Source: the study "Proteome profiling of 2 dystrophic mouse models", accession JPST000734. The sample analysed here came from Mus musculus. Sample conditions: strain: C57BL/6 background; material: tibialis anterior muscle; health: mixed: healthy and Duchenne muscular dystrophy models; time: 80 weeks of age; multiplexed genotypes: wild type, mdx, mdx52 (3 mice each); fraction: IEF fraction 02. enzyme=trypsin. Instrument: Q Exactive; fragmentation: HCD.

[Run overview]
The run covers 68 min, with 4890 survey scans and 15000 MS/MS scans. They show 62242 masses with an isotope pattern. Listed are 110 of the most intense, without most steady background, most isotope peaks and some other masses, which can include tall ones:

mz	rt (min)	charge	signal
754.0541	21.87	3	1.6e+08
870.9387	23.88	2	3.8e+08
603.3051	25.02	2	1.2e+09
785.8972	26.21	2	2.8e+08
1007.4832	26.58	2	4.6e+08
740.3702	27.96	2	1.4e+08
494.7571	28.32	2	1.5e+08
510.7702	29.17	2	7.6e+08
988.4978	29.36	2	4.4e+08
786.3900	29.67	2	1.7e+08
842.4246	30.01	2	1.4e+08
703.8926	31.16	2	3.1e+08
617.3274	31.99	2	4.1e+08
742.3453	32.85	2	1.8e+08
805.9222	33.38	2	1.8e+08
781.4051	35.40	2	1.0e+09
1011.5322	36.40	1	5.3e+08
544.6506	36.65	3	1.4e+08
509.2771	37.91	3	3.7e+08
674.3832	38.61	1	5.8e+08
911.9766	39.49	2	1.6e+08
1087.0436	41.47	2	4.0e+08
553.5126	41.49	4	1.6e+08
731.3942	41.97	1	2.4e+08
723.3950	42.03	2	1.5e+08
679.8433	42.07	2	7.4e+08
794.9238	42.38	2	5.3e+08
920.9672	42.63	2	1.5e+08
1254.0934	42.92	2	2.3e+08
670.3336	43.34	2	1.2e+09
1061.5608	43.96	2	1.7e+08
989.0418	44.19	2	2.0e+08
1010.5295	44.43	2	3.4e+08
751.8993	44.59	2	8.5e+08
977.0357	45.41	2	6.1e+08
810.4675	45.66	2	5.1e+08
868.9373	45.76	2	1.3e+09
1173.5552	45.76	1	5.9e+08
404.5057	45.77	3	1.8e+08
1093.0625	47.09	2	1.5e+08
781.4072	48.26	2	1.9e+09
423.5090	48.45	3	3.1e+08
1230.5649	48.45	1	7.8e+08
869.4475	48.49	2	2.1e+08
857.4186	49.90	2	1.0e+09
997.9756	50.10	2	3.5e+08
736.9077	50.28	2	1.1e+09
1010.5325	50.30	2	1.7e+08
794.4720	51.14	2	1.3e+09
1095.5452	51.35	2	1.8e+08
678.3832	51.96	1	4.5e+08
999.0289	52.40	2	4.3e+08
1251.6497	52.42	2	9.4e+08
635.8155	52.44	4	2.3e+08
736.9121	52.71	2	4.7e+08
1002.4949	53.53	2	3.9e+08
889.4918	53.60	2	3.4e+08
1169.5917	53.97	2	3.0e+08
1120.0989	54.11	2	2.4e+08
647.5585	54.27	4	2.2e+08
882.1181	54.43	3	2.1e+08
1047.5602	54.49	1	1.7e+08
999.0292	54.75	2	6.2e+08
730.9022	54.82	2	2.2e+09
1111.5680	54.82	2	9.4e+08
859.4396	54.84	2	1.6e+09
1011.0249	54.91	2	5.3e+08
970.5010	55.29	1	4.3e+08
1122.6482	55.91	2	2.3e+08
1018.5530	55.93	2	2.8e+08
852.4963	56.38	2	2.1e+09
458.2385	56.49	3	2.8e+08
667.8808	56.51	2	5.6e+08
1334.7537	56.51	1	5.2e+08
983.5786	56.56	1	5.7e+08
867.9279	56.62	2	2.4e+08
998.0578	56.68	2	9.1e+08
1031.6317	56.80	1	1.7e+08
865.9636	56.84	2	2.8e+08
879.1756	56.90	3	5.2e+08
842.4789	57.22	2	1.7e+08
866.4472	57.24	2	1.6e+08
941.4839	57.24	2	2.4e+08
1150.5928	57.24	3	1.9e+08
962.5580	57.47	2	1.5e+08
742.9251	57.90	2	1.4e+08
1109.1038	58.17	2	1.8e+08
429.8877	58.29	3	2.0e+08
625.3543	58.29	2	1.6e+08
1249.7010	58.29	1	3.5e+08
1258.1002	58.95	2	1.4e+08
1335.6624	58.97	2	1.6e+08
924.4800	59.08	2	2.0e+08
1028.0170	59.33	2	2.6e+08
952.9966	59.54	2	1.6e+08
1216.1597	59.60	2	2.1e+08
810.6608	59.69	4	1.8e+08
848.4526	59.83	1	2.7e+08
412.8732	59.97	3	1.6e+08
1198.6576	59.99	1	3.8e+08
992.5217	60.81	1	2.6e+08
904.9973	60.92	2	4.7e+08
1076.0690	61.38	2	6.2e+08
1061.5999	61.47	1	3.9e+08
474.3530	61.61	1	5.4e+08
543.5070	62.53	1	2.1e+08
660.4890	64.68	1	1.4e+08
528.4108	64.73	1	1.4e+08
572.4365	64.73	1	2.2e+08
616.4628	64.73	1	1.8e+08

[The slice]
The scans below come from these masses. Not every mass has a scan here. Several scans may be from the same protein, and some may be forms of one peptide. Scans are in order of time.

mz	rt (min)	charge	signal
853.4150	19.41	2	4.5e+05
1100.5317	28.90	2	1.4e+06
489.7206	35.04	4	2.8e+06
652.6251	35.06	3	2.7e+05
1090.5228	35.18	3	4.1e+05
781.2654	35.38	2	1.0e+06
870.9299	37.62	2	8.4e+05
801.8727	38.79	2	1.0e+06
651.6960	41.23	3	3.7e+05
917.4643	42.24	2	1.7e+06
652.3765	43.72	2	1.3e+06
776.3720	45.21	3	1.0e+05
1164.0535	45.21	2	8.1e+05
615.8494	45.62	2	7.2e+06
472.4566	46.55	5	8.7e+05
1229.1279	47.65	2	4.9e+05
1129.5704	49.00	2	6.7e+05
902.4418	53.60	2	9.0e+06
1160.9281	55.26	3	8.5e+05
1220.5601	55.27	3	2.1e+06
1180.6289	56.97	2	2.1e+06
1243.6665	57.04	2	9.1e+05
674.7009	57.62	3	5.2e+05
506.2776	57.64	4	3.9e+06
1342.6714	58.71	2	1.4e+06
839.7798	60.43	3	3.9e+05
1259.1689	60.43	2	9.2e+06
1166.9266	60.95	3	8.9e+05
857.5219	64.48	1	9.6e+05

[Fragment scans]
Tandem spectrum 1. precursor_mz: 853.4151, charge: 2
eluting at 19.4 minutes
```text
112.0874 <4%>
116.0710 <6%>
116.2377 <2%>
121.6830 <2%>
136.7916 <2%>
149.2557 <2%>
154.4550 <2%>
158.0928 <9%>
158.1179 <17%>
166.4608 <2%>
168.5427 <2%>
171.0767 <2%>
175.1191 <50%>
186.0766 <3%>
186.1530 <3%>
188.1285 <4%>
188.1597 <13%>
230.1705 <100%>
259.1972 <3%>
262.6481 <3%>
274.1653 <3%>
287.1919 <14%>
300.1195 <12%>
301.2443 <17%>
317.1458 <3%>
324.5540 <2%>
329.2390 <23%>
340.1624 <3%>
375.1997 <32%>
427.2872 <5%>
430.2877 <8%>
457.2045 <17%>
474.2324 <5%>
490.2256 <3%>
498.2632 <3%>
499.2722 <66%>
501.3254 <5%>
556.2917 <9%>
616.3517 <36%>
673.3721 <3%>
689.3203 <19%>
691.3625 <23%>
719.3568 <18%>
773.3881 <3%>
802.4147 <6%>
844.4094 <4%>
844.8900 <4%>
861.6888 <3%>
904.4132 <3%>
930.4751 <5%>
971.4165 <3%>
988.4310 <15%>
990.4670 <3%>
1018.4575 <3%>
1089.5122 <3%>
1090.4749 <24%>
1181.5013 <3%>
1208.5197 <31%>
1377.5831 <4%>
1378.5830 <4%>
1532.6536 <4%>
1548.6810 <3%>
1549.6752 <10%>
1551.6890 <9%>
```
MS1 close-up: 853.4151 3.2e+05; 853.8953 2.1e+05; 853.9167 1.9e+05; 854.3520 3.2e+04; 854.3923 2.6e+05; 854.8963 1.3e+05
Candidate: (tmt)-VTADGEQTGQDAER
Estimated confidence: 0.99
Source protein: Laminin subunit alpha-2 (Lama2, Q60675)
Annotated peaks:
| m/z | ion |
|---|---|
| 175.1191 | y1 |
| 375.1997 | y3 |
| 490.2256 | y4 |
| 904.4132 | y8 |
| 1090.4749 | y10 |
| 1377.5831 | y13 |
| 329.2390 | b1 |
| 430.2877 | b2 |
| 501.3254 | b3 |
| 616.3517 | b4 |
| 673.3721 | b5 |
| 802.4147 | b6 |
| 930.4751 | b7 |
| 158.0928 | y1-NH3 |
| 301.2443 | a1 |
| 844.4094 | precursor-H2O^2 |
| 112.0874 | imm. R-NH3 |
| 230.1705 | tag ion |
| 1378.5830 | y13 13C |

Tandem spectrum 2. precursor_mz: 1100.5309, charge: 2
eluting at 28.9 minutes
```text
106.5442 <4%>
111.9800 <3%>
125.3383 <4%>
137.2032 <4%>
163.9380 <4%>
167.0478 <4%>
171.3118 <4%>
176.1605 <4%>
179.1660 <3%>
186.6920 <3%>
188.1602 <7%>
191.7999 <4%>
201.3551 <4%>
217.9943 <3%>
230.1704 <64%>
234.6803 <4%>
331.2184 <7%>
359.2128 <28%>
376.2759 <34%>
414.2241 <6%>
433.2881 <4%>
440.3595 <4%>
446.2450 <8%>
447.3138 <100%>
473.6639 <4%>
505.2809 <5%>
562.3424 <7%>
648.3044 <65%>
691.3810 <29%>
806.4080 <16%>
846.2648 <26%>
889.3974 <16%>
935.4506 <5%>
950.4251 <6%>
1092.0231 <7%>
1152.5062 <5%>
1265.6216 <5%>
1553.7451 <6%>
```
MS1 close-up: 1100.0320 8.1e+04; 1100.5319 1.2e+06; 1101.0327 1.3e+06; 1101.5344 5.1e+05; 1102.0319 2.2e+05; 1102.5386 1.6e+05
Candidate: (tmt)-ESSDSTNTTIEDEDAK(tmt)
Estimated confidence: 0.99
Source protein: Calcium/calmodulin-dependent protein kinase type II subunit beta (Camk2b, P28652)
Annotated peaks:
| m/z | ion |
|---|---|
| 376.2759 | y1 |
| 447.3138 | y2 |
| 562.3424 | y3 |
| 691.3810 | y4 |
| 806.4080 | y5 |
| 935.4506 | y6 |
| 359.2128 | b1 |
| 446.2450 | b2 |
| 648.3044 | b4 |
| 950.4251 | b7 |
| 331.2184 | a1 |
| 505.2809 | a3 |
| 1092.0231 | precursor-NH3^2 |
| 230.1704 | tag ion |

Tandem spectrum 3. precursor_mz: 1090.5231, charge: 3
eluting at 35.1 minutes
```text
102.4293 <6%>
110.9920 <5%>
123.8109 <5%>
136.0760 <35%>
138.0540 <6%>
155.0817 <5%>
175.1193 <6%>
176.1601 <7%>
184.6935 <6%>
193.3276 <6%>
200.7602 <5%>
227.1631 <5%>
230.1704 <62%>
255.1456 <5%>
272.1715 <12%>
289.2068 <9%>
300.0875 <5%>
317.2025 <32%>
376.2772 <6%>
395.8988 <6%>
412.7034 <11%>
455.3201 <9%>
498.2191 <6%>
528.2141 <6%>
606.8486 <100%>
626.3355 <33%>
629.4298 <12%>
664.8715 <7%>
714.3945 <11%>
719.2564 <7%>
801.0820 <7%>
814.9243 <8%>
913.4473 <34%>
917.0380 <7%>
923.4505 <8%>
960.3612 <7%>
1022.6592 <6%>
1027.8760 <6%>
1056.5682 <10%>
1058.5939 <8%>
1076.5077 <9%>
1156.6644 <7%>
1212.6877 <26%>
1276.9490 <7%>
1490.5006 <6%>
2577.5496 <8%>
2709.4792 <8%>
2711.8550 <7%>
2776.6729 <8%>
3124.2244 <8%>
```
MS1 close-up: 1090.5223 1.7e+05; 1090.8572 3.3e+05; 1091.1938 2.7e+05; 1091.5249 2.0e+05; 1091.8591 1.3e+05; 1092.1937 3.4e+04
Candidate: (tmt)-SPPDSEAYYGETDSDVDGPATQEK(tmt)PR
Estimated confidence: 0.90
Source protein: Synaptopodin 2-like protein (Synpo2l, Q8BWB1)
Annotated peaks:
| m/z | ion |
|---|---|
| 175.1193 | y1 |
| 272.1715 | y2 |
| 629.4298 | y3 |
| 1212.6877 | y9 |
| 606.8486 | y9^2 |
| 814.9243 | y13^2 |
| 317.2025 | b1 |
| 626.3355 | b4 |
| 913.4473 | b7 |
| 1076.5077 | b8 |
| 255.1456 | y2-NH3 |
| 289.2068 | a1 |
| 155.0817 | int(GP) |
| 455.3201 | int(K(tmt)P) |
| 136.0760 | imm. Y |
| 230.1704 | tag ion |

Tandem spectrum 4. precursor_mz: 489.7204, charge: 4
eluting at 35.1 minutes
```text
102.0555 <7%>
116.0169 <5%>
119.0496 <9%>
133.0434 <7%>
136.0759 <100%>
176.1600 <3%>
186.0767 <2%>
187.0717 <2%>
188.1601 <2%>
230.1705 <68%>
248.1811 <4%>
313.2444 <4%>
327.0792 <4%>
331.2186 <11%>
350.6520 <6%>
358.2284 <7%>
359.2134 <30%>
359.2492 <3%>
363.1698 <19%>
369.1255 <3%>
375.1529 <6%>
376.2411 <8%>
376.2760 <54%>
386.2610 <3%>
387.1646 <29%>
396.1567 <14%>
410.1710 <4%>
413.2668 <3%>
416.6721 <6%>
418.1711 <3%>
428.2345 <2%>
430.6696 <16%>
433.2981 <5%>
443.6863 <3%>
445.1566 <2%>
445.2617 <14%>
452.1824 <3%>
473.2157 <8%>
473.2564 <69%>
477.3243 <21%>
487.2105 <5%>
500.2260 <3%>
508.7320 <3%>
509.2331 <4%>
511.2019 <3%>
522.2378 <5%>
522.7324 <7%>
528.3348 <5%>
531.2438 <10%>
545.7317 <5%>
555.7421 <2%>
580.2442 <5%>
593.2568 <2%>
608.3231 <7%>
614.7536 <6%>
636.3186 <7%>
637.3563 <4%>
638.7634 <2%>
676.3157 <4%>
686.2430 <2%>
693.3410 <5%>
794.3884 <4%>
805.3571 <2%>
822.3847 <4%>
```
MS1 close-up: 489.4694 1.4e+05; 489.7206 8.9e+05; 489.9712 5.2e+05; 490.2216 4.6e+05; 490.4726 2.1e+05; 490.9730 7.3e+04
Candidate: (tmt)-ENYGELADC(cam)C(cam)TK(tmt) with a calcium ion in place of two protons (+37.947 Da); the site is not settled
Estimated confidence: 0.90
Source protein: Albumin (Alb, P07724)
Annotated peaks:
| m/z | ion |
|---|---|
| 376.2760 | y1 |
| 477.3243 | y2 |
| 637.3563 | y3 |
| 511.2019 | y6^2 |
| 359.2134 | b1 |
| 473.2564 | b2 |
| 636.3186 | b3 |
| 693.3410 | b4 |
| 822.3847 | b5 |
| 359.2492 | y1-NH3 |
| 676.3157 | b4-NH3 |
| 805.3571 | b5-NH3 |
| 331.2186 | a1 |
| 445.2617 | a2 |
| 608.3231 | a3 |
| 794.3884 | a5 |
| 187.0717 | int(GE) |
| 102.0555 | imm. E |
| 133.0434 | imm. C(cam) |
| 136.0759 | imm. Y |
| 230.1705 | tag ion |

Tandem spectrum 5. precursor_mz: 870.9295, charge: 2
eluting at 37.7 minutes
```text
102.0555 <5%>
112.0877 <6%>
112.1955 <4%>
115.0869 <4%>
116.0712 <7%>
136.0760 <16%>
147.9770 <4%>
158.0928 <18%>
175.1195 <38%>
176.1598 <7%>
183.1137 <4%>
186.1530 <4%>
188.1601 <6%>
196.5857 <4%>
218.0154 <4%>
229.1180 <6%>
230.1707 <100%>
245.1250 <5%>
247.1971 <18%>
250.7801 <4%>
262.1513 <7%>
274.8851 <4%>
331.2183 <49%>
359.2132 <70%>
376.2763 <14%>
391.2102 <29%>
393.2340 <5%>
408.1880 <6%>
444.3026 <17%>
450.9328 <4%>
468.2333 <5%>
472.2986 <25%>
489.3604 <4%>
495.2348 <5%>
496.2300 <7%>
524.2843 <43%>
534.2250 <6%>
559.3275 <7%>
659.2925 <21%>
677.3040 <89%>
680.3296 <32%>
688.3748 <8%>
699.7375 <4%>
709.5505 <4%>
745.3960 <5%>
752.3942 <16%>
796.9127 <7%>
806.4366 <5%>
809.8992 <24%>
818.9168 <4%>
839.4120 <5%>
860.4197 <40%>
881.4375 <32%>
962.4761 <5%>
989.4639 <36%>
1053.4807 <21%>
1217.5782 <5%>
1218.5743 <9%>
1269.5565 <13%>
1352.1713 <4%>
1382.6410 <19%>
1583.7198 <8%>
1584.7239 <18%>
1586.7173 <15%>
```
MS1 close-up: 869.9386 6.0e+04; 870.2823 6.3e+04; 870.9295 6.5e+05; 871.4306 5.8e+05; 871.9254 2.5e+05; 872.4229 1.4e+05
Candidate: (tmt)-EISEGDEVEVYSR
Estimated confidence: 0.99
Source protein: RNA-binding protein FXR1 (Fxr1, Q61584)
Annotated peaks:
| m/z | ion |
|---|---|
| 175.1195 | y1 |
| 262.1513 | y2 |
| 524.2843 | y4 |
| 752.3942 | y6 |
| 881.4375 | y7 |
| 1053.4807 | y9 |
| 1269.5565 | y11 |
| 1382.6410 | y12 |
| 359.2132 | b1 |
| 472.2986 | b2 |
| 559.3275 | b3 |
| 688.3748 | b4 |
| 745.3960 | b5 |
| 860.4197 | b6 |
| 989.4639 | b7 |
| 1217.5782 | b9 |
| 158.0928 | y1-NH3 |
| 245.1250 | y2-NH3 |
| 408.1880 | y3-NH3 |
| 331.2183 | a1 |
| 444.3026 | a2 |
| 229.1180 | int(EV) |
| 102.0555 | imm. E |
| 112.0877 | imm. R-NH3 |
| 136.0760 | imm. Y |
| 230.1707 | tag ion |

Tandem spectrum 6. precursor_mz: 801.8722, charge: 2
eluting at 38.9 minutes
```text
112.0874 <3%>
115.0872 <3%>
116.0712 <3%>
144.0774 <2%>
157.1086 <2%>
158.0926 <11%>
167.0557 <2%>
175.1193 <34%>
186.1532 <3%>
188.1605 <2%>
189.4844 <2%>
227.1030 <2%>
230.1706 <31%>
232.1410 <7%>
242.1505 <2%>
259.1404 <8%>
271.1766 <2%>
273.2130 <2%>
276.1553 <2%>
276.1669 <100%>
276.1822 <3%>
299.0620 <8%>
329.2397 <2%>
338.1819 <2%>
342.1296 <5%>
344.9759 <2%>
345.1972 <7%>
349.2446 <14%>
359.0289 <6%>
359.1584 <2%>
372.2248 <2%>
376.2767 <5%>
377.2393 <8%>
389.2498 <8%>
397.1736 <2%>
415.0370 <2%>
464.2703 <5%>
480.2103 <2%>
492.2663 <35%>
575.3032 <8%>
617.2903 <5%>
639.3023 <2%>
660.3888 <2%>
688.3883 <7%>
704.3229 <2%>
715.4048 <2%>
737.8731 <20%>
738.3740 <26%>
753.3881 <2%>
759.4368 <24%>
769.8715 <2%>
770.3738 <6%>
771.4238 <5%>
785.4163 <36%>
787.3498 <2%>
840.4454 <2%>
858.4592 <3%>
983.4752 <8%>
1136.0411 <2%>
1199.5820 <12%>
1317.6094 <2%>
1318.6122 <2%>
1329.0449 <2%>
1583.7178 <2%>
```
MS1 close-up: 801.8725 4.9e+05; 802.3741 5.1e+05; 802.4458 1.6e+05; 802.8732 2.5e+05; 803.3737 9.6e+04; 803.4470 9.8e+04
Candidate: (tmt)-FDM(ox)LM(ox)SPEDTR
Estimated confidence: 0.99
Source protein: Leucine-rich repeat-containing protein 20 (Lrrc20, Q8CI70)
Annotated peaks:
| m/z | ion |
|---|---|
| 175.1193 | y1 |
| 276.1669 | y2 |
| 617.2903 | y5 |
| 704.3229 | y6 |
| 377.2393 | b1 |
| 492.2663 | b2 |
| 639.3023 | b3 |
| 157.1086 | y1-H2O |
| 158.0926 | y1-NH3 |
| 259.1404 | y2-NH3 |
| 575.3032 | b3-CH4SO |
| 688.3883 | b4-CH4SO |
| 349.2446 | a1 |
| 464.2703 | a2 |
| 769.8715 | precursor-CH4SO^2 |
| 227.1030 | int(PE) |
| 342.1296 | int(PED) |
| 112.0874 | imm. R-NH3 |
| 230.1706 | tag ion |

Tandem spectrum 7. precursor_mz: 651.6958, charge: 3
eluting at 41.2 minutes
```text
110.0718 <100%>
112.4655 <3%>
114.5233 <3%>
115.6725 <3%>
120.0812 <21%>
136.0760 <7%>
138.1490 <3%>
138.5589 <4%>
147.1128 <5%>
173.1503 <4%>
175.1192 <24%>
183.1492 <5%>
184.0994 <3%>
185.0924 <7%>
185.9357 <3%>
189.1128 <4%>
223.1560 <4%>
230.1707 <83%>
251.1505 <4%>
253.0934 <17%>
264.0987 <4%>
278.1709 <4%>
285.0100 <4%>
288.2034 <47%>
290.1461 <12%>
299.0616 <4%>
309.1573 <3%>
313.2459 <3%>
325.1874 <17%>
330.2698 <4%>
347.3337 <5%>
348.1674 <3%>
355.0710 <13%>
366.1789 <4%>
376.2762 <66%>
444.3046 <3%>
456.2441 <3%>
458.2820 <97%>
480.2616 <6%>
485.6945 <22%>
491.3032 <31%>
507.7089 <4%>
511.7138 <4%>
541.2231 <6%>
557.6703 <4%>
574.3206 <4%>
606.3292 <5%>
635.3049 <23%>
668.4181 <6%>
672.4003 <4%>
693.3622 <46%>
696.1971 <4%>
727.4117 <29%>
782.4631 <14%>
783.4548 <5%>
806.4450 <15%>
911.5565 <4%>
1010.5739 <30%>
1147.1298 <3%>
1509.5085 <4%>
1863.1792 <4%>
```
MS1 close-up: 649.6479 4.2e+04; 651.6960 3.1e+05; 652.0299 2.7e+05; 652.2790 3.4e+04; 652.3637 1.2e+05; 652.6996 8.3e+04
Candidate: (tmt)-K(succ)PLNIDHLSDDK(tmt)
Estimated confidence: 0.90
Source protein: Troponin T, fast skeletal muscle (Tnnt3, Q9QZ47)
Annotated peaks:
| m/z | ion |
|---|---|
| 376.2762 | y1 |
| 491.3032 | y2 |
| 606.3292 | y3 |
| 693.3622 | y4 |
| 806.4450 | y5 |
| 458.2820 | b1 |
| 278.1709 | b2^2 |
| 668.4181 | b3 |
| 782.4631 | b4 |
| 1010.5739 | b6 |
| 574.3206 | b7^2 |
| 223.1560 | int(HL-CO) |
| 251.1505 | int(HL) |
| 253.0934 | int(DH) |
| 325.1874 | int(PLN) |
| 366.1789 | int(IDH) |
| 456.2441 | int(LNID) |
| 110.0718 | imm. H |
| 230.1707 | tag ion |

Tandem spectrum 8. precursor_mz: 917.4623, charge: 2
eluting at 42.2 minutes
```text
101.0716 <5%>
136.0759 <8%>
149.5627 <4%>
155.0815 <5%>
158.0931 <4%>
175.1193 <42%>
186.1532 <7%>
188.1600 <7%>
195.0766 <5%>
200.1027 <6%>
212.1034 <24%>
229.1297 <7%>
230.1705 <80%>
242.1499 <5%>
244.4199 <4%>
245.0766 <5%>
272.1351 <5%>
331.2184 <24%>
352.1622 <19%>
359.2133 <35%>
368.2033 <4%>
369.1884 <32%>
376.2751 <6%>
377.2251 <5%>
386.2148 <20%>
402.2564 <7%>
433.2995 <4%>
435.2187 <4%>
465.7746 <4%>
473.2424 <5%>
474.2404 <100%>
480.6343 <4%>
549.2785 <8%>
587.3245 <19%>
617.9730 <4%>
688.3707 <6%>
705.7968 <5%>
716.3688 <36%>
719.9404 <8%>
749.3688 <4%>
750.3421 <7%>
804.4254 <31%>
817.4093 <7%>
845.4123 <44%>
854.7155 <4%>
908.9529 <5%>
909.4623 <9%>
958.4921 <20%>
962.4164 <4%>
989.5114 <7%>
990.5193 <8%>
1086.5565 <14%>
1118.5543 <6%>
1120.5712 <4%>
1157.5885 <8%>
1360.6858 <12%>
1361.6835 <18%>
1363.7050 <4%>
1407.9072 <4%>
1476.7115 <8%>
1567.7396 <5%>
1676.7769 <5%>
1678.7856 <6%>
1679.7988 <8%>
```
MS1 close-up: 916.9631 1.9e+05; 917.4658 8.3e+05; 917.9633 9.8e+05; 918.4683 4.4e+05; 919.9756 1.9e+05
Candidate: (tmt)-EDLEELQAQYPNR
Estimated confidence: 0.99
Source protein: NADH-cytochrome b5 reductase 1 (Cyb5r1, Q9DB73)
Annotated peaks:
| m/z | ion |
|---|---|
| 175.1193 | y1 |
| 386.2148 | y3 |
| 549.2785 | y4 |
| 989.5114 | y8 |
| 1118.5543 | y9 |
| 1360.6858 | y11 |
| 359.2133 | b1 |
| 474.2404 | b2 |
| 587.3245 | b3 |
| 716.3688 | b4 |
| 845.4123 | b5 |
| 958.4921 | b6 |
| 1086.5565 | b7 |
| 1157.5885 | b8 |
| 158.0931 | y1-NH3 |
| 272.1351 | y2-NH3 |
| 368.2033 | y3-H2O |
| 369.1884 | y3-NH3 |
| 331.2184 | a1 |
| 688.3707 | a4 |
| 817.4093 | a5 |
| 908.9529 | precursor-NH3^2 |
| 200.1027 | int(QA) |
| 212.1034 | int(PN) |
| 242.1499 | int(LQ) |
| 101.0716 | imm. Q |
| 136.0759 | imm. Y |
| 230.1705 | tag ion |
| 909.4623 | precursor-NH3^2 13C |
| 990.5193 | y8 13C |
| 1361.6835 | y11 13C |

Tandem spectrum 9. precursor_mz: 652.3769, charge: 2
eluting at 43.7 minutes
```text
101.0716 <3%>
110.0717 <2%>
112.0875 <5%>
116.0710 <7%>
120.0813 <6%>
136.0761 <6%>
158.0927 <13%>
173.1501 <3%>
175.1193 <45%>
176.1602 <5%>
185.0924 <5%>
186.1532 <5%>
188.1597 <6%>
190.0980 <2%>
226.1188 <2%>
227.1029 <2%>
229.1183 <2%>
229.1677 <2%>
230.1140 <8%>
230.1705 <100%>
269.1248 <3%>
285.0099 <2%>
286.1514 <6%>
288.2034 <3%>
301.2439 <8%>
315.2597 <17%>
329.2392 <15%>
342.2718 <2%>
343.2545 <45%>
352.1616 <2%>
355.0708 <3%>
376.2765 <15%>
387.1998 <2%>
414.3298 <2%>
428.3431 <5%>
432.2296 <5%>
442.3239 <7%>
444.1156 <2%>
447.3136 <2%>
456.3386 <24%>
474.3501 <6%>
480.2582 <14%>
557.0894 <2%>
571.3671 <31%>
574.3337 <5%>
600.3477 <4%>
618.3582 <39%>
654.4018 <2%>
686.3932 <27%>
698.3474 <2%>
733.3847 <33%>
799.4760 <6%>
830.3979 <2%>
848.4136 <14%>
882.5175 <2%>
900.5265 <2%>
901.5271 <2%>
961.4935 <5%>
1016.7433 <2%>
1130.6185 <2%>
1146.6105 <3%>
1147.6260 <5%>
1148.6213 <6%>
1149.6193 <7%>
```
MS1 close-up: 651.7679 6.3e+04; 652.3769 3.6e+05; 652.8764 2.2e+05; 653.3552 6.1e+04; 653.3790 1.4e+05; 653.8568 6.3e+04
Candidate: not identified

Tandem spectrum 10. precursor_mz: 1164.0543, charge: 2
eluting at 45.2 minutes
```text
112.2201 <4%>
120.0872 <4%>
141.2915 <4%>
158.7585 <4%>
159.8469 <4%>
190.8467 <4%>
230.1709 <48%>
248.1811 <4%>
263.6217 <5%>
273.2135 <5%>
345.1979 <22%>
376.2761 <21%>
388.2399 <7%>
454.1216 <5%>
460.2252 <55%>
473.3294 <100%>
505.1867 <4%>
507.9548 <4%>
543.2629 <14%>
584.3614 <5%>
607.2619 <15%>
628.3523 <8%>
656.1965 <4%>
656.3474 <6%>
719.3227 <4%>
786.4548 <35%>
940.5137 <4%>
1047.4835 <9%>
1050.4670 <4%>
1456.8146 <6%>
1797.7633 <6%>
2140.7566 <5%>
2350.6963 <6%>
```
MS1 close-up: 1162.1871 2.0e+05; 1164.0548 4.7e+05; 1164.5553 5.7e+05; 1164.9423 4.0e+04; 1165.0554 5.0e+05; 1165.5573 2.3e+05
Candidate: (tmt)-DDM(ox)IFEDC(cam)GNVPSEPK(tmt)
Estimated confidence: 0.90
Source protein: Sodium/potassium-transporting ATPase subunit beta-1 (Atp1b1, P14094)
Annotated peaks:
| m/z | ion |
|---|---|
| 376.2761 | y1 |
| 473.3294 | y2 |
| 786.4548 | y5 |
| 345.1979 | b1 |
| 460.2252 | b2 |
| 607.2619 | b3 |
| 584.3614 | y3-H2O |
| 543.2629 | b3-CH4SO |
| 656.3474 | b4-CH4SO |
| 1047.4835 | b7-CH4SO |
| 230.1709 | tag ion |

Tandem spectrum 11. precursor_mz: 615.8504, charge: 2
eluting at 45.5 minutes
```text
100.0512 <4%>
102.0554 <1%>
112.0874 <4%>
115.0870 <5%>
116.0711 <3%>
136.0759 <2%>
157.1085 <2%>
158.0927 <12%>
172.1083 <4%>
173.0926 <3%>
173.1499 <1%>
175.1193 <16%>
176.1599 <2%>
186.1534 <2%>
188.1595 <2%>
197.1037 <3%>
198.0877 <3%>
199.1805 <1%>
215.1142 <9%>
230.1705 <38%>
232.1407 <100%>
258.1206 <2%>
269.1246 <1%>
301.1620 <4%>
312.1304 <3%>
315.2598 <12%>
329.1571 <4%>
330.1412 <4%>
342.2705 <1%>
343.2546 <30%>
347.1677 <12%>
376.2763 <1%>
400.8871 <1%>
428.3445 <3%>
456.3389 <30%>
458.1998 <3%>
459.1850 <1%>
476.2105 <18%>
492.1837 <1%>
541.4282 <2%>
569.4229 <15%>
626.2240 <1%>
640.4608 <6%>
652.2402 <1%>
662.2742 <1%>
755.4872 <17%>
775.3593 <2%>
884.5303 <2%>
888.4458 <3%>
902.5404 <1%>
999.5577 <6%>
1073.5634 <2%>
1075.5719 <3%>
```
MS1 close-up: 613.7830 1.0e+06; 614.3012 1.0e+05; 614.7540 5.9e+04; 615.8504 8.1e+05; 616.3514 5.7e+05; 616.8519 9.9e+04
Candidate: (tmt)-LLLADEN(deam)GR
Estimated confidence: 0.99
Source protein: Electrogenic aspartate/glutamate antiporter SLC25A12, mitochondrial (Slc25a12, Q8BH59)
Annotated peaks:
| m/z | ion |
|---|---|
| 175.1193 | y1 |
| 232.1407 | y2 |
| 347.1677 | y3 |
| 476.2105 | y4 |
| 662.2742 | y6 |
| 775.3593 | y7 |
| 888.4458 | y8 |
| 343.2546 | b1 |
| 456.3389 | b2 |
| 569.4229 | b3 |
| 640.4608 | b4 |
| 755.4872 | b5 |
| 884.5303 | b6 |
| 999.5577 | b7 |
| 157.1085 | y1-H2O |
| 158.0927 | y1-NH3 |
| 215.1142 | y2-NH3 |
| 329.1571 | y3-H2O |
| 330.1412 | y3-NH3 |
| 458.1998 | y4-H2O |
| 459.1850 | y4-NH3 |
| 315.2598 | a1 |
| 428.3445 | a2 |
| 541.4282 | a3 |
| 102.0554 | imm. E |
| 112.0874 | imm. R-NH3 |
| 230.1705 | tag ion |

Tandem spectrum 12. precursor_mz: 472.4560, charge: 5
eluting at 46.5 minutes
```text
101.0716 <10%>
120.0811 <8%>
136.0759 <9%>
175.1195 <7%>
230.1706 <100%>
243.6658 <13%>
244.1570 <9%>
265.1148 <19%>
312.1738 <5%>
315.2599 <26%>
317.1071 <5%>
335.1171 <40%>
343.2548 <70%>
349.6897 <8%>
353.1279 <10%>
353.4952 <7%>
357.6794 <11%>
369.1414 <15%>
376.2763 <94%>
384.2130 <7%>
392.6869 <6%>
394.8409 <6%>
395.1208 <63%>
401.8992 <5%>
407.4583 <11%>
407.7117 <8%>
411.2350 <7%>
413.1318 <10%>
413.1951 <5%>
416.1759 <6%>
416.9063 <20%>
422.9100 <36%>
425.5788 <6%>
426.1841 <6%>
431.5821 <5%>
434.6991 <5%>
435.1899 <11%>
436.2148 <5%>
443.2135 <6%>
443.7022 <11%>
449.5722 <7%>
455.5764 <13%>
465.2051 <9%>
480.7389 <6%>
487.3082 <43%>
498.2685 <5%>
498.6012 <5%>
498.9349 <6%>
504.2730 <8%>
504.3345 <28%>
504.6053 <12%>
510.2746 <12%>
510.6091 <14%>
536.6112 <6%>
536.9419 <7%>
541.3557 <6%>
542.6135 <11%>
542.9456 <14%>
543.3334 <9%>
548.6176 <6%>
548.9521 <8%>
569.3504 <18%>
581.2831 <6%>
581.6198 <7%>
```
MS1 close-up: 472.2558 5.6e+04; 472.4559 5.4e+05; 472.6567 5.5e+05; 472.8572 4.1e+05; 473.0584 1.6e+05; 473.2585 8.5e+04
Candidate: (tmt)-IPEGEK(tmt)VDFDDIQK(tmt) with a calcium ion in place of two protons (+37.947 Da); the site is not settled
Estimated confidence: 0.40
Source protein: Troponin T, fast skeletal muscle (Tnnt3, Q9QZ47), if the peptide is right
Annotated peaks:
| m/z | ion |
|---|---|
| 376.2763 | y1 |
| 504.3345 | y2 |
| 443.2135 | y5^2 |
| 343.2548 | b1 |
| 569.3504 | b3 |
| 487.3082 | y2-NH3 |
| 244.1570 | y2-NH3^2 |
| 434.6991 | y5-NH3^2 |
| 315.2599 | a1 |
| 541.3557 | a3 |
| 101.0716 | imm. Q |
| 120.0811 | imm. F |
| 230.1706 | tag ion |

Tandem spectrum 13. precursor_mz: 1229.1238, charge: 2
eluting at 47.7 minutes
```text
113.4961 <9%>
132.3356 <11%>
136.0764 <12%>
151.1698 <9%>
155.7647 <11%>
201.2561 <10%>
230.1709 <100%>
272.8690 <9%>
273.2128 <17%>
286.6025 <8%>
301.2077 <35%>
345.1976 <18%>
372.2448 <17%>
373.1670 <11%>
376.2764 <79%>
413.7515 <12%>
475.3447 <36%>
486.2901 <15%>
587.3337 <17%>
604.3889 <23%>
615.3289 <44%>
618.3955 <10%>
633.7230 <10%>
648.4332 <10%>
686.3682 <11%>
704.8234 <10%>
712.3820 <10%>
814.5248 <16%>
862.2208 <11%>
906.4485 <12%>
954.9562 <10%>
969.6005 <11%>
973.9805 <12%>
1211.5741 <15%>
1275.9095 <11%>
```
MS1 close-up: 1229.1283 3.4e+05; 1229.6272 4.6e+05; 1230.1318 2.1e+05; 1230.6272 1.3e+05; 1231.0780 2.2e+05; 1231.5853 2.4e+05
Candidate: (tmt)-AANEAGYFNEEM(ox)APIEVK(tmt)
Estimated confidence: 0.99
Source protein: 3-ketoacyl-CoA thiolase, mitochondrial (Acaa2, Q8BWT1)
Annotated peaks:
| m/z | ion |
|---|---|
| 376.2764 | y1 |
| 475.3447 | y2 |
| 604.3889 | y3 |
| 814.5248 | y5 |
| 301.2077 | b1 |
| 372.2448 | b2 |
| 486.2901 | b3 |
| 615.3289 | b4 |
| 686.3682 | b5 |
| 906.4485 | b7 |
| 273.2128 | a1 |
| 587.3337 | a4 |
| 136.0764 | imm. Y |
| 230.1709 | tag ion |

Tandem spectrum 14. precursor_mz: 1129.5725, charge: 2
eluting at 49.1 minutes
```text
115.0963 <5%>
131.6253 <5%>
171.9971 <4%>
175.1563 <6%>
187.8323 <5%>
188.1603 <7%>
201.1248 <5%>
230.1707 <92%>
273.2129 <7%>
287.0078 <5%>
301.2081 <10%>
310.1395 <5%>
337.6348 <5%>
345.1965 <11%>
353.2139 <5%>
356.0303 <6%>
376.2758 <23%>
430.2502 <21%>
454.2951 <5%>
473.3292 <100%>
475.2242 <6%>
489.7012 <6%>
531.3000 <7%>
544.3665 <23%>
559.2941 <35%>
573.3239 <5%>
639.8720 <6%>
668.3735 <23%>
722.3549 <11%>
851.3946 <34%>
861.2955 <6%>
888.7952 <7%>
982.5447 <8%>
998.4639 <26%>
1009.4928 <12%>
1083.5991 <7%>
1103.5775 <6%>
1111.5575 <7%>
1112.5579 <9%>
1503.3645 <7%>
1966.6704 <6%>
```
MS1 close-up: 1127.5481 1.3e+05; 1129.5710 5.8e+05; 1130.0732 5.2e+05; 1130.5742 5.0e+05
Candidate: (tmt)-AEEYEFLTPM(ox)EEAPK(tmt)
Estimated confidence: 0.99
Source protein: Rho GDP-dissociation inhibitor 1 (Arhgdia, Q99PT1)
Annotated peaks:
| m/z | ion |
|---|---|
| 376.2758 | y1 |
| 473.3292 | y2 |
| 544.3665 | y3 |
| 301.2081 | b1 |
| 430.2502 | b2 |
| 559.2941 | b3 |
| 722.3549 | b4 |
| 851.3946 | b5 |
| 998.4639 | b6 |
| 1111.5575 | b7 |
| 982.5447 | y7-CH4SO |
| 273.2129 | a1 |
| 531.3000 | a3 |
| 230.1707 | tag ion |
| 1112.5579 | b7 13C |

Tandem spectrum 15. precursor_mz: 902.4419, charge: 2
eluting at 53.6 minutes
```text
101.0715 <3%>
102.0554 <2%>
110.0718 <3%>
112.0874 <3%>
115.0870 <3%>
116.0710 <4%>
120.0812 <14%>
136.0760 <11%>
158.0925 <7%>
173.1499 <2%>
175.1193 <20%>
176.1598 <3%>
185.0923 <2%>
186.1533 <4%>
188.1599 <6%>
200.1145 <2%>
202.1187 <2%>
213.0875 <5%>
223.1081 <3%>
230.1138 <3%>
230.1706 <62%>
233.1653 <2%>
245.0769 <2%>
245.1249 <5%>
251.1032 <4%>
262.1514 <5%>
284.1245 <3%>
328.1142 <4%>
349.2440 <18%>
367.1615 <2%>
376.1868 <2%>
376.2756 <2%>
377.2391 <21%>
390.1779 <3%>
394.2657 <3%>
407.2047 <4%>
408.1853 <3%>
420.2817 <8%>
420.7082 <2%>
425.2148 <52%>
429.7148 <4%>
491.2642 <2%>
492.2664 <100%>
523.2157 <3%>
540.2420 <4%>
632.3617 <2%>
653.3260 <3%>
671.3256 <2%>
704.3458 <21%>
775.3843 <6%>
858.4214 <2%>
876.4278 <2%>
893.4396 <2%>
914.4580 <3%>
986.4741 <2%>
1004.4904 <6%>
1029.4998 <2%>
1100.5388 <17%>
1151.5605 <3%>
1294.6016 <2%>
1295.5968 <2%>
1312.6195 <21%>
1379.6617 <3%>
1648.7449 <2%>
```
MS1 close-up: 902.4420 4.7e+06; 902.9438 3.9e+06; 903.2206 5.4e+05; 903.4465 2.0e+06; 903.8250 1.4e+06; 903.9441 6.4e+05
Candidate: (tmt)-FDPDATQFIDYSR
Estimated confidence: 0.99
Source protein: Sodium channel protein type 4 subunit alpha (Scn4a, Q9ER60)
Annotated peaks:
| m/z | ion |
|---|---|
| 175.1193 | y1 |
| 262.1514 | y2 |
| 425.2148 | y3 |
| 540.2420 | y4 |
| 653.3260 | y5 |
| 1029.4998 | y8 |
| 1100.5388 | y9 |
| 1312.6195 | y11 |
| 377.2391 | b1 |
| 492.2664 | b2 |
| 704.3458 | b4 |
| 775.3843 | b5 |
| 876.4278 | b6 |
| 1004.4904 | b7 |
| 1151.5605 | b8 |
| 1379.6617 | b10 |
| 158.0925 | y1-NH3 |
| 245.1249 | y2-NH3 |
| 407.2047 | y3-H2O |
| 408.1853 | y3-NH3 |
| 523.2157 | y4-NH3 |
| 1294.6016 | y11-H2O |
| 1295.5968 | y11-NH3 |
| 858.4214 | b6-H2O |
| 986.4741 | b7-H2O |
| 349.2440 | a1 |
| 893.4396 | precursor-H2O^2 |
| 185.0923 | int(DP-CO) |
| 202.1187 | int(TQ-CO) |
| 213.0875 | int(DP) |
| 223.1081 | int(YS-CO) |
| 230.1138 | int(TQ) |
| 251.1032 | int(YS) |
| 284.1245 | int(PDA) |
| 328.1142 | int(DPD) |
| 376.1868 | int(FID) |
| 101.0715 | imm. Q |
| 112.0874 | imm. R-NH3 |
| 120.0812 | imm. F |
| 136.0760 | imm. Y |
| 230.1706 | tag ion |

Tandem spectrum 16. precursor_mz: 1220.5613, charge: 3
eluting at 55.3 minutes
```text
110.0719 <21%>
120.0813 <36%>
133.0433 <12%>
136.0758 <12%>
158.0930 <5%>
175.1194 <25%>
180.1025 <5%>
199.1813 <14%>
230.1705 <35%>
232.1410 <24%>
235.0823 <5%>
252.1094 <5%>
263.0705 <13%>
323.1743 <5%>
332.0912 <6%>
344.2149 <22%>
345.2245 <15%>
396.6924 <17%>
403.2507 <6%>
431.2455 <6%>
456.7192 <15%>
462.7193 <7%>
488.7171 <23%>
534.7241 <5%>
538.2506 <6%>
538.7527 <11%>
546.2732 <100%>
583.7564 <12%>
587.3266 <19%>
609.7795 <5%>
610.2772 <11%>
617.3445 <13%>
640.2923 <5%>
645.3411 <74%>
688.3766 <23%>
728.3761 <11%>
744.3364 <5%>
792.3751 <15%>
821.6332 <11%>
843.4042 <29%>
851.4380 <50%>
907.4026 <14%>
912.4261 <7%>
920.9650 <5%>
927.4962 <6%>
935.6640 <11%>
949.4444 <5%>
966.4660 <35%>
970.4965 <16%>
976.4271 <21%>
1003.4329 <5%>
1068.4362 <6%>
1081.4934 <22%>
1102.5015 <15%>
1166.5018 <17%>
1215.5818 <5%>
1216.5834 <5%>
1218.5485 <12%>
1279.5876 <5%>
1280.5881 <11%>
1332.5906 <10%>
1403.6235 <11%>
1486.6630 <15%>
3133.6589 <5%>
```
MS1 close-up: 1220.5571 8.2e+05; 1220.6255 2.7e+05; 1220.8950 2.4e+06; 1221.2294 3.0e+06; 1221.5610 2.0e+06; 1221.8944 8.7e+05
Candidate: (tmt)-NSDVM(ox)DC(cam)VILDDGGFLLM(ox)ANHDDYTNQIGR
Estimated confidence: 0.99
Source protein: Voltage-dependent calcium channel subunit alpha-2/delta-1 (Cacna2d1, O08532)
Annotated peaks:
| m/z | ion |
|---|---|
| 175.1194 | y1 |
| 232.1410 | y2 |
| 345.2245 | y3 |
| 587.3266 | y5 |
| 688.3766 | y6 |
| 851.4380 | y7 |
| 966.4660 | y8 |
| 1081.4934 | y9 |
| 1218.5485 | y10 |
| 609.7795 | y10^2 |
| 1332.5906 | y11 |
| 1403.6235 | y12 |
| 344.2149 | b1 |
| 431.2455 | b2 |
| 546.2732 | b3 |
| 645.3411 | b4 |
| 792.3751 | b5 |
| 907.4026 | b6 |
| 1166.5018 | b8 |
| 1279.5876 | b9 |
| 1486.6630 | b24^2 |
| 158.0930 | y1-NH3 |
| 949.4444 | y8-NH3 |
| 728.3761 | b5-CH4SO |
| 843.4042 | b6-CH4SO |
| 1003.4329 | b7-CH4SO |
| 1102.5015 | b8-CH4SO |
| 1215.5818 | b9-CH4SO |
| 403.2507 | a2 |
| 617.3445 | a4 |
| 252.1094 | int(NH) |
| 263.0705 | int(M(ox)D) |
| 110.0719 | imm. H |
| 120.0813 | imm. F |
| 133.0433 | imm. C(cam) |
| 136.0758 | imm. Y |
| 230.1705 | tag ion |
| 1216.5834 | b9-CH4SO 13C |

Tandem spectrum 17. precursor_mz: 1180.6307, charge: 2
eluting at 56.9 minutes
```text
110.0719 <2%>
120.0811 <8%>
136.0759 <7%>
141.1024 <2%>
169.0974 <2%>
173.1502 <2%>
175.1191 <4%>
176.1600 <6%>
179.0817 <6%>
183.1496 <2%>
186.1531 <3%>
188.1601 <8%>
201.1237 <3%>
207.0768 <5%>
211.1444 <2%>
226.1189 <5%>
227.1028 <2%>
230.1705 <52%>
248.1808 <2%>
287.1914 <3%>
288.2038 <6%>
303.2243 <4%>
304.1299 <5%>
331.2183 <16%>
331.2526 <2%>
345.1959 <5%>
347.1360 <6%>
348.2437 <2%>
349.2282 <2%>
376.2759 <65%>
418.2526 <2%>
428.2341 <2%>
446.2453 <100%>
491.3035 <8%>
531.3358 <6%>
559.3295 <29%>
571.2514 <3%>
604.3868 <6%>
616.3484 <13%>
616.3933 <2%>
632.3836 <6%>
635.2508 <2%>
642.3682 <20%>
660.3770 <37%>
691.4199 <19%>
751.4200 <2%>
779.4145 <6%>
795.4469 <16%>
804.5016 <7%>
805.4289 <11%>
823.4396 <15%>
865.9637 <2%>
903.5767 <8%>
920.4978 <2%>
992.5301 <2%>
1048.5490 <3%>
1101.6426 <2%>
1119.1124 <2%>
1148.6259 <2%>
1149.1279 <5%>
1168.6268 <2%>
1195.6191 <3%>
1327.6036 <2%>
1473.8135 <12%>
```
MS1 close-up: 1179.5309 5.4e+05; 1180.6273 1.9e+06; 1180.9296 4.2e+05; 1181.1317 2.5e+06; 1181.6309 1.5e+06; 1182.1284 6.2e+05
Candidate: (tmt)-TDITYPAGFM(ox)DVISIDK(tmt)
Estimated confidence: 0.99
Source protein: Small ribosomal subunit protein eS4 (Rps4x, P62702)
Annotated peaks:
| m/z | ion |
|---|---|
| 376.2759 | y1 |
| 491.3035 | y2 |
| 604.3868 | y3 |
| 691.4199 | y4 |
| 804.5016 | y5 |
| 903.5767 | y6 |
| 331.2183 | b1 |
| 446.2453 | b2 |
| 559.3295 | b3 |
| 660.3770 | b4 |
| 823.4396 | b5 |
| 920.4978 | b6 |
| 1048.5490 | b8 |
| 1195.6191 | b9 |
| 1101.6426 | y8-CH4SO |
| 1473.8135 | y12-CH4SO |
| 428.2341 | b2-H2O |
| 642.3682 | b4-H2O |
| 805.4289 | b5-H2O |
| 303.2243 | a1 |
| 418.2526 | a2 |
| 531.3358 | a3 |
| 632.3836 | a4 |
| 795.4469 | a5 |
| 1148.6259 | precursor-CH4SO^2 |
| 141.1024 | int(PA-CO) |
| 169.0974 | int(PA) |
| 201.1237 | int(IS) |
| 226.1189 | int(PAG) |
| 635.2508 | int(PAGFM(ox)D) |
| 120.0811 | imm. F |
| 136.0759 | imm. Y |
| 230.1705 | tag ion |

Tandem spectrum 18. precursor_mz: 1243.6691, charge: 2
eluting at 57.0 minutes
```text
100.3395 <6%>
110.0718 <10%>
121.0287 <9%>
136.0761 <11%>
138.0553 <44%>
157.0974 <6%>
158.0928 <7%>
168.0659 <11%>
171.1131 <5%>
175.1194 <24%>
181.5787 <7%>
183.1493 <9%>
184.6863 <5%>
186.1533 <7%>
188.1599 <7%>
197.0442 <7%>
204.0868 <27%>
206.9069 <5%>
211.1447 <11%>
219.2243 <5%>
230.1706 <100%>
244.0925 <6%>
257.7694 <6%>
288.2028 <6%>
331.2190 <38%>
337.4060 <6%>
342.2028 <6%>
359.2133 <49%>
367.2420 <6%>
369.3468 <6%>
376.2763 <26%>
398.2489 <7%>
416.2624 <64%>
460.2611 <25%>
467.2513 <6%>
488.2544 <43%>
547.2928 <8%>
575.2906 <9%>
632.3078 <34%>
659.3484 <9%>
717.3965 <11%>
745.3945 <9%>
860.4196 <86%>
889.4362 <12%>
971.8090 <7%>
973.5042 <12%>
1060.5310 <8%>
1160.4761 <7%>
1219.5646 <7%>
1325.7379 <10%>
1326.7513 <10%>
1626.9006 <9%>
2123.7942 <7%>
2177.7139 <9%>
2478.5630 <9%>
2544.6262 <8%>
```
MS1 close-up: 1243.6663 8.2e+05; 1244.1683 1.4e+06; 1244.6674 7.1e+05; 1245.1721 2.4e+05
Candidate: (tmt)-EESGLDLSTPILITEQDQIR
Estimated confidence: 0.99
Source protein: PGC-1 and ERR-induced regulator in muscle protein 1 (Perm1, Q149B8)
Annotated peaks:
| m/z | ion |
|---|---|
| 175.1194 | y1 |
| 288.2028 | y2 |
| 416.2624 | y3 |
| 659.3484 | y5 |
| 889.4362 | y7 |
| 1325.7379 | y11 |
| 1626.9006 | y14 |
| 359.2133 | b1 |
| 488.2544 | b2 |
| 575.2906 | b3 |
| 632.3078 | b4 |
| 745.3945 | b5 |
| 860.4196 | b6 |
| 973.5042 | b7 |
| 1060.5310 | b8 |
| 158.0928 | y1-NH3 |
| 398.2489 | y3-H2O |
| 331.2190 | a1 |
| 460.2611 | a2 |
| 547.2928 | a3 |
| 717.3965 | a5 |
| 171.1131 | int(GL) |
| 183.1493 | int(PI-CO) |
| 211.1447 | int(PI) |
| 244.0925 | int(QD) |
| 342.2028 | int(LDL) |
| 230.1706 | tag ion |
| 1326.7513 | y11 13C |

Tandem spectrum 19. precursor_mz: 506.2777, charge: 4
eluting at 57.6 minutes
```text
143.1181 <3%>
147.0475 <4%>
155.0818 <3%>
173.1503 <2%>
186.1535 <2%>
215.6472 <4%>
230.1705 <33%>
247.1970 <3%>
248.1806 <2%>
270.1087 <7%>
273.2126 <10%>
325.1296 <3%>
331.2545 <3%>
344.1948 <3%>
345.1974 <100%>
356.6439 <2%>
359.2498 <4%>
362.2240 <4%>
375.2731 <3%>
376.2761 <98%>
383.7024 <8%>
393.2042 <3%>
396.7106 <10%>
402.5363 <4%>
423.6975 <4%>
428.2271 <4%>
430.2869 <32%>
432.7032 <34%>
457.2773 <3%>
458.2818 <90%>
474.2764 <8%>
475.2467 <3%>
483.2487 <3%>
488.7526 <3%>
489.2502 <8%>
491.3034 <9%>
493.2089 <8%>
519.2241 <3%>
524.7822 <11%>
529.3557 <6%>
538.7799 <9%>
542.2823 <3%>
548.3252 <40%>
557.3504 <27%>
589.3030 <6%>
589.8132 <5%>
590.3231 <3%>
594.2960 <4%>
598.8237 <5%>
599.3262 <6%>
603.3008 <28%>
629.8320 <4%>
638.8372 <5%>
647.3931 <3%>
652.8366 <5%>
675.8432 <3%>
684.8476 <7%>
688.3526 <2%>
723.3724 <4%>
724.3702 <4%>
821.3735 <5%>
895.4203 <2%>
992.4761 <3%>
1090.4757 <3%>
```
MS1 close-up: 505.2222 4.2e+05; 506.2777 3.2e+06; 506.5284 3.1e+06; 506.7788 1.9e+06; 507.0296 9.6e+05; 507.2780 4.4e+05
Candidate: (tmt)-DIVPGDIVEVAVGDK(tmt) and a calcium ion in place of two protons (+37.947 Da), position not fixed by the fragments
Estimated confidence: 0.90
Source protein: Sarcoplasmic/endoplasmic reticulum calcium ATPase 1 (Atp2a1, Q8R429) (or a close relative)
Annotated peaks:
| m/z | ion |
|---|---|
| 376.2761 | y1 |
| 491.3034 | y2 |
| 548.3252 | y3 |
| 647.3931 | y4 |
| 542.2823 | y8^2 |
| 598.8237 | y9^2 |
| 684.8476 | y11^2 |
| 345.1974 | b1 |
| 458.2818 | b2 |
| 557.3504 | b3 |
| 359.2498 | y1-NH3 |
| 474.2764 | y2-NH3 |
| 589.8132 | y9-H2O^2 |
| 675.8432 | y11-H2O^2 |
| 724.3702 | y12-H2O^2 |
| 430.2869 | a2 |
| 529.3557 | a3 |
| 155.0818 | int(PG) |
| 270.1087 | int(PGD) |
| 230.1705 | tag ion |
| 599.3262 | y9^2 13C |

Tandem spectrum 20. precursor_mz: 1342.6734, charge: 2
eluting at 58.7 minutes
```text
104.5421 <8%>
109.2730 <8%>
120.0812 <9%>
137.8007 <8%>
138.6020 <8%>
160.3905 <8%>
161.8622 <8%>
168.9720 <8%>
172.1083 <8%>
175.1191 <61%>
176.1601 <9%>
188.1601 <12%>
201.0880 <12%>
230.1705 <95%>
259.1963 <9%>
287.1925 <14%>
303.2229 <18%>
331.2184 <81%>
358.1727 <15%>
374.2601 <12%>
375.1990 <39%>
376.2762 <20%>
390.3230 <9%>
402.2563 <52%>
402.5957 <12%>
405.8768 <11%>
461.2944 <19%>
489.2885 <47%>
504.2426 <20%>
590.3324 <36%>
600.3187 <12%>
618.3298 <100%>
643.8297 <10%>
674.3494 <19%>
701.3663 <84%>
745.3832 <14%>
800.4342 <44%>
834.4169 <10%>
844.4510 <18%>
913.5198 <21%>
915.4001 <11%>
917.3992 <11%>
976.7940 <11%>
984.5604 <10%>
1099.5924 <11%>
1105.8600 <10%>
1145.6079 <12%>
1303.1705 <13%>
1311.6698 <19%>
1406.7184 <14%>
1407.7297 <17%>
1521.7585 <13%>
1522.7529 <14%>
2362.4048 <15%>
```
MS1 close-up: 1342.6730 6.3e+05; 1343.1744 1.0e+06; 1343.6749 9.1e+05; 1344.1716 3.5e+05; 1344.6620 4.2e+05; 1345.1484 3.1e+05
Candidate: (tmt)-TASEM(ox)VLADDNFSTIVAAVEE(me)GR
Estimated confidence: 0.85
Source protein: Sarcoplasmic/endoplasmic reticulum calcium ATPase 1 (Atp2a1, Q8R429) (or a close relative)
Annotated peaks:
| m/z | ion |
|---|---|
| 175.1191 | y1 |
| 375.1990 | y3 |
| 504.2426 | y4 |
| 674.3494 | y6 |
| 745.3832 | y7 |
| 844.4510 | y8 |
| 1145.6079 | y11 |
| 1406.7184 | y13 |
| 1521.7585 | y14 |
| 331.2184 | b1 |
| 402.2563 | b2 |
| 489.2885 | b3 |
| 618.3298 | b4 |
| 358.1727 | y3-NH3 |
| 600.3187 | b4-H2O |
| 701.3663 | b5-CH4SO |
| 800.4342 | b6-CH4SO |
| 913.5198 | b7-CH4SO |
| 984.5604 | b8-CH4SO |
| 303.2229 | a1 |
| 374.2601 | a2 |
| 461.2944 | a3 |
| 590.3324 | a4 |
| 201.0880 | int(E(me)G) |
| 120.0812 | imm. F |
| 230.1705 | tag ion |
| 1407.7297 | y13 13C |
| 1522.7529 | y14 13C |

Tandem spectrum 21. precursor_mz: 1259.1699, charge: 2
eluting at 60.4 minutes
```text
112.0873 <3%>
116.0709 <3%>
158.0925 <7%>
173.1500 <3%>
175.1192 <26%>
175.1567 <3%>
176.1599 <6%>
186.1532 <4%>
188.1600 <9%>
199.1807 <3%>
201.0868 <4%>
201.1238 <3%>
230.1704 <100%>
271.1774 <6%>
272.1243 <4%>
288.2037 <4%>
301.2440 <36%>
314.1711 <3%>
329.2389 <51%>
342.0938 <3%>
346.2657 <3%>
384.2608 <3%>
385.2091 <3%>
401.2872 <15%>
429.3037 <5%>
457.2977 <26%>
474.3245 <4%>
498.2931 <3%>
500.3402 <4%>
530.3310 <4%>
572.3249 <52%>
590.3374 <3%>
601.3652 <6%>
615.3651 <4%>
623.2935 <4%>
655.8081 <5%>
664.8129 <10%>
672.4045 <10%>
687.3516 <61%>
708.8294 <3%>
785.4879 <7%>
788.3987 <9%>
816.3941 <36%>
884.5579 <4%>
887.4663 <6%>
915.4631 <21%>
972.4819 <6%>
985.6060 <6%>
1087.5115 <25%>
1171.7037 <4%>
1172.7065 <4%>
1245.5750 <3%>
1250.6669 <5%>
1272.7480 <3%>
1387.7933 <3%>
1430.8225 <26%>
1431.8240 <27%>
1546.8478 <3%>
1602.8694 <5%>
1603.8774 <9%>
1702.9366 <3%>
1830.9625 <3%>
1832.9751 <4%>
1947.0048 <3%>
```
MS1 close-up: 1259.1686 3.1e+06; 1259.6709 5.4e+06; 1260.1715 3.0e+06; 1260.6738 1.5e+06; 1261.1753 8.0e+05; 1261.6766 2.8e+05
Candidate: (tmt)-VQDDEVGDGTTSVTVLAAELLR
Estimated confidence: 0.99
Source protein: T-complex protein 1 subunit beta (Cct2, P80314)
Annotated peaks:
| m/z | ion |
|---|---|
| 175.1192 | y1 |
| 288.2037 | y2 |
| 401.2872 | y3 |
| 530.3310 | y4 |
| 601.3652 | y5 |
| 672.4045 | y6 |
| 785.4879 | y7 |
| 884.5579 | y8 |
| 985.6060 | y9 |
| 1171.7037 | y11 |
| 1272.7480 | y12 |
| 1430.8225 | y14 |
| 1602.8694 | y16 |
| 329.2389 | b1 |
| 457.2977 | b2 |
| 572.3249 | b3 |
| 687.3516 | b4 |
| 816.3941 | b5 |
| 915.4631 | b6 |
| 972.4819 | b7 |
| 1087.5115 | b8 |
| 1245.5750 | b10 |
| 158.0925 | y1-NH3 |
| 271.1774 | y2-NH3 |
| 384.2608 | y3-NH3 |
| 301.2440 | a1 |
| 429.3037 | a2 |
| 788.3987 | a5 |
| 887.4663 | a6 |
| 201.0868 | int(AE) |
| 201.1238 | int(VT) |
| 272.1243 | int(VGD) |
| 314.1711 | int(AEL) |
| 385.2091 | int(LAAE) |
| 112.0873 | imm. R-NH3 |
| 230.1704 | tag ion |
| 1172.7065 | y11 13C |
| 1431.8240 | y14 13C |
| 1603.8774 | y16 13C |

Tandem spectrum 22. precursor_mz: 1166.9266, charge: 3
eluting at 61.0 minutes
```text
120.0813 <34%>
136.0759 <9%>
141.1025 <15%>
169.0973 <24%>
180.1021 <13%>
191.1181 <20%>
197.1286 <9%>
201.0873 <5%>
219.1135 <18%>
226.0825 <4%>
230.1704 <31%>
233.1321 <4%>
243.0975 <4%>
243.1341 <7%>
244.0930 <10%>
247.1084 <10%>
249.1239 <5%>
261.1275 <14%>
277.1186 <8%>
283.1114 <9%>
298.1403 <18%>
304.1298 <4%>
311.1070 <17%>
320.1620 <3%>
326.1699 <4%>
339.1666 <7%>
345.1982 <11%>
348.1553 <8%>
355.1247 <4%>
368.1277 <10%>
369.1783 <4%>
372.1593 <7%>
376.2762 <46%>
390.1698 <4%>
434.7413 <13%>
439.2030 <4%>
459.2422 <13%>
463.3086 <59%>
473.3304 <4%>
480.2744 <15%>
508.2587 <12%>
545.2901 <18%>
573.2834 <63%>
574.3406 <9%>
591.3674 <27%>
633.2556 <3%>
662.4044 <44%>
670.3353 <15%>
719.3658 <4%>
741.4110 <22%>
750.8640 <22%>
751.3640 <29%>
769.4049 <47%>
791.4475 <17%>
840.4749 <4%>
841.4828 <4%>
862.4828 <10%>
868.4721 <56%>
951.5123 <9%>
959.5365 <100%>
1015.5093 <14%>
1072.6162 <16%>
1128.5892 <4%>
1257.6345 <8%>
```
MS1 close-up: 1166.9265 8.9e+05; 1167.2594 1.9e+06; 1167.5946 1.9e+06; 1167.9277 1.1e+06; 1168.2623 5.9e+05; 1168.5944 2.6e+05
Candidate: (tmt)-DNNPVVM(ox)LENELM(ox)YGVAFELPAEAQSK(tmt)
Estimated confidence: 0.99
Source protein: Pyruvate dehydrogenase E1 component subunit beta, mitochondrial (Pdhb, Q9D051)
Annotated peaks:
| m/z | ion |
|---|---|
| 376.2762 | y1 |
| 463.3086 | y2 |
| 591.3674 | y3 |
| 662.4044 | y4 |
| 791.4475 | y5 |
| 862.4828 | y6 |
| 959.5365 | y7 |
| 480.2744 | y7^2 |
| 1072.6162 | y8 |
| 345.1982 | b1 |
| 459.2422 | b2 |
| 573.2834 | b3 |
| 670.3353 | b4 |
| 769.4049 | b5 |
| 868.4721 | b6 |
| 1015.5093 | b7 |
| 1128.5892 | b8 |
| 1257.6345 | b9 |
| 574.3406 | y3-NH3 |
| 951.5123 | b7-CH4SO |
| 545.2901 | a3 |
| 741.4110 | a5 |
| 840.4749 | a6 |
| 141.1025 | int(PA-CO) |
| 169.0973 | int(PA) |
| 191.1181 | int(AF-CO) |
| 197.1286 | int(PV) |
| 201.0873 | int(AE) |
| 219.1135 | int(AF) |
| 226.0825 | int(EN-H2O) |
| 233.1321 | int(M(ox)L-CO) |
| 243.1341 | int(LE) |
| 244.0930 | int(EN) |
| 249.1239 | int(FE-CO) |
| 261.1275 | int(M(ox)L) |
| 277.1186 | int(FE) |
| 283.1114 | int(M(ox)Y-CO) |
| 298.1403 | int(PAE) |
| 311.1070 | int(M(ox)Y) |
| 320.1620 | int(YGV) |
| 348.1553 | int(AFE) |
| 368.1277 | int(M(ox)YG) |
| 369.1783 | int(PAEA) |
| 372.1593 | int(M(ox)LE-H2O) |
| 390.1698 | int(M(ox)LE) |
| 120.0813 | imm. F |
| 136.0759 | imm. Y |
| 230.1704 | tag ion |
| 841.4828 | a6 13C |

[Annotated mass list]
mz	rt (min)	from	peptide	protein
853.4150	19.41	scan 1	(tmt)-VTADGEQTGQDAER	Lama2
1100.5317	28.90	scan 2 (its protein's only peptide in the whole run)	(tmt)-ESSDSTNTTIEDEDAK(tmt)	Camk2b (rests on one peptide)
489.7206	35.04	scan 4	(tmt)-ENYGELADC(cam)C(cam)TK(tmt) plus a calcium ion in place of two protons (+37.947 Da), site not determined	Alb
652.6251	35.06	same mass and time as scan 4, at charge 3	(tmt)-ENYGELADC(cam)C(cam)TK(tmt) and a calcium ion in place of two protons (+37.947 Da), position not fixed by the fragments	Alb
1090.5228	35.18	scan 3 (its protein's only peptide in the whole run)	(tmt)-SPPDSEAYYGETDSDVDGPATQEK(tmt)PR	Synpo2l (rests on one peptide)
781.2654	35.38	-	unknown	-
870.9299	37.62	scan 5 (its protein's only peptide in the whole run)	(tmt)-EISEGDEVEVYSR	Fxr1 (rests on one peptide)
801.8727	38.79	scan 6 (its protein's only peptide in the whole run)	(tmt)-FDM(ox)LM(ox)SPEDTR	Lrrc20 (rests on one peptide)
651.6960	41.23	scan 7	(tmt)-K(succ)PLNIDHLSDDK(tmt)	Tnnt3
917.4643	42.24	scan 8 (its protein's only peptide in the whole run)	(tmt)-EDLEELQAQYPNR	Cyb5r1 (rests on one peptide)
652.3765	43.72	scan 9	unknown	-
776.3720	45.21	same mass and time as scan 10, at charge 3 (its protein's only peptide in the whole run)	(tmt)-DDM(ox)IFEDC(cam)GNVPSEPK(tmt)	Atp1b1 (rests on one peptide)
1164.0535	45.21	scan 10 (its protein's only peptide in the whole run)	(tmt)-DDM(ox)IFEDC(cam)GNVPSEPK(tmt)	Atp1b1 (rests on one peptide)
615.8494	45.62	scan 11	(tmt)-LLLADEN(deam)GR	Slc25a12
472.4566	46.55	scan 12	(tmt)-IPEGEK(tmt)VDFDDIQK(tmt) + a calcium ion in place of two protons (+37.947 Da) (site open) (only a guess)	Tnnt3, if the peptide is right
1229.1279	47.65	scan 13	(tmt)-AANEAGYFNEEM(ox)APIEVK(tmt)	Acaa2
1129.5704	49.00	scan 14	(tmt)-AEEYEFLTPM(ox)EEAPK(tmt)	Arhgdia
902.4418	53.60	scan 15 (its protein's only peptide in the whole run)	(tmt)-FDPDATQFIDYSR	Scn4a (rests on one peptide)
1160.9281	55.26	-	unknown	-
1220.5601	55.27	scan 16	(tmt)-NSDVM(ox)DC(cam)VILDDGGFLLM(ox)ANHDDYTNQIGR	Cacna2d1
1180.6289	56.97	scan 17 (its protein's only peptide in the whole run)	(tmt)-TDITYPAGFM(ox)DVISIDK(tmt)	Rps4x (rests on one peptide)
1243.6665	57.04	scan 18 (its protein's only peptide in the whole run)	(tmt)-EESGLDLSTPILITEQDQIR	Perm1 (rests on one peptide)
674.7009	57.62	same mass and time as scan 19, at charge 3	(tmt)-DIVPGDIVEVAVGDK(tmt) with a calcium ion in place of two protons (+37.947 Da) (unlocalised)	Atp2a1 (or a close relative)
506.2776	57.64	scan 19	(tmt)-DIVPGDIVEVAVGDK(tmt) with a calcium ion in place of two protons (+37.947 Da) (unlocalised)	Atp2a1 (or a close relative)
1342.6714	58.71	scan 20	(tmt)-TASEM(ox)VLADDNFSTIVAAVEE(me)GR	Atp2a1 (or a close relative)
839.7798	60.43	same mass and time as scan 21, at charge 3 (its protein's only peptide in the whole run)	(tmt)-VQDDEVGDGTTSVTVLAAELLR	Cct2 (rests on one peptide)
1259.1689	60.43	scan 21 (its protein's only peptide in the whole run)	(tmt)-VQDDEVGDGTTSVTVLAAELLR	Cct2 (rests on one peptide)
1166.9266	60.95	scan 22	(tmt)-DNNPVVM(ox)LENELM(ox)YGVAFELPAEAQSK(tmt)	Pdhb
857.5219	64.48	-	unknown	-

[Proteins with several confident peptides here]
- Scans 19 and 20: 2 peptides of Sarcoplasmic/endoplasmic reticulum calcium ATPase 1 (Atp2a1, Q8R429). These scans cover residues 144-158 and 729-751 of its 994 residues. Each could also come from a close relative.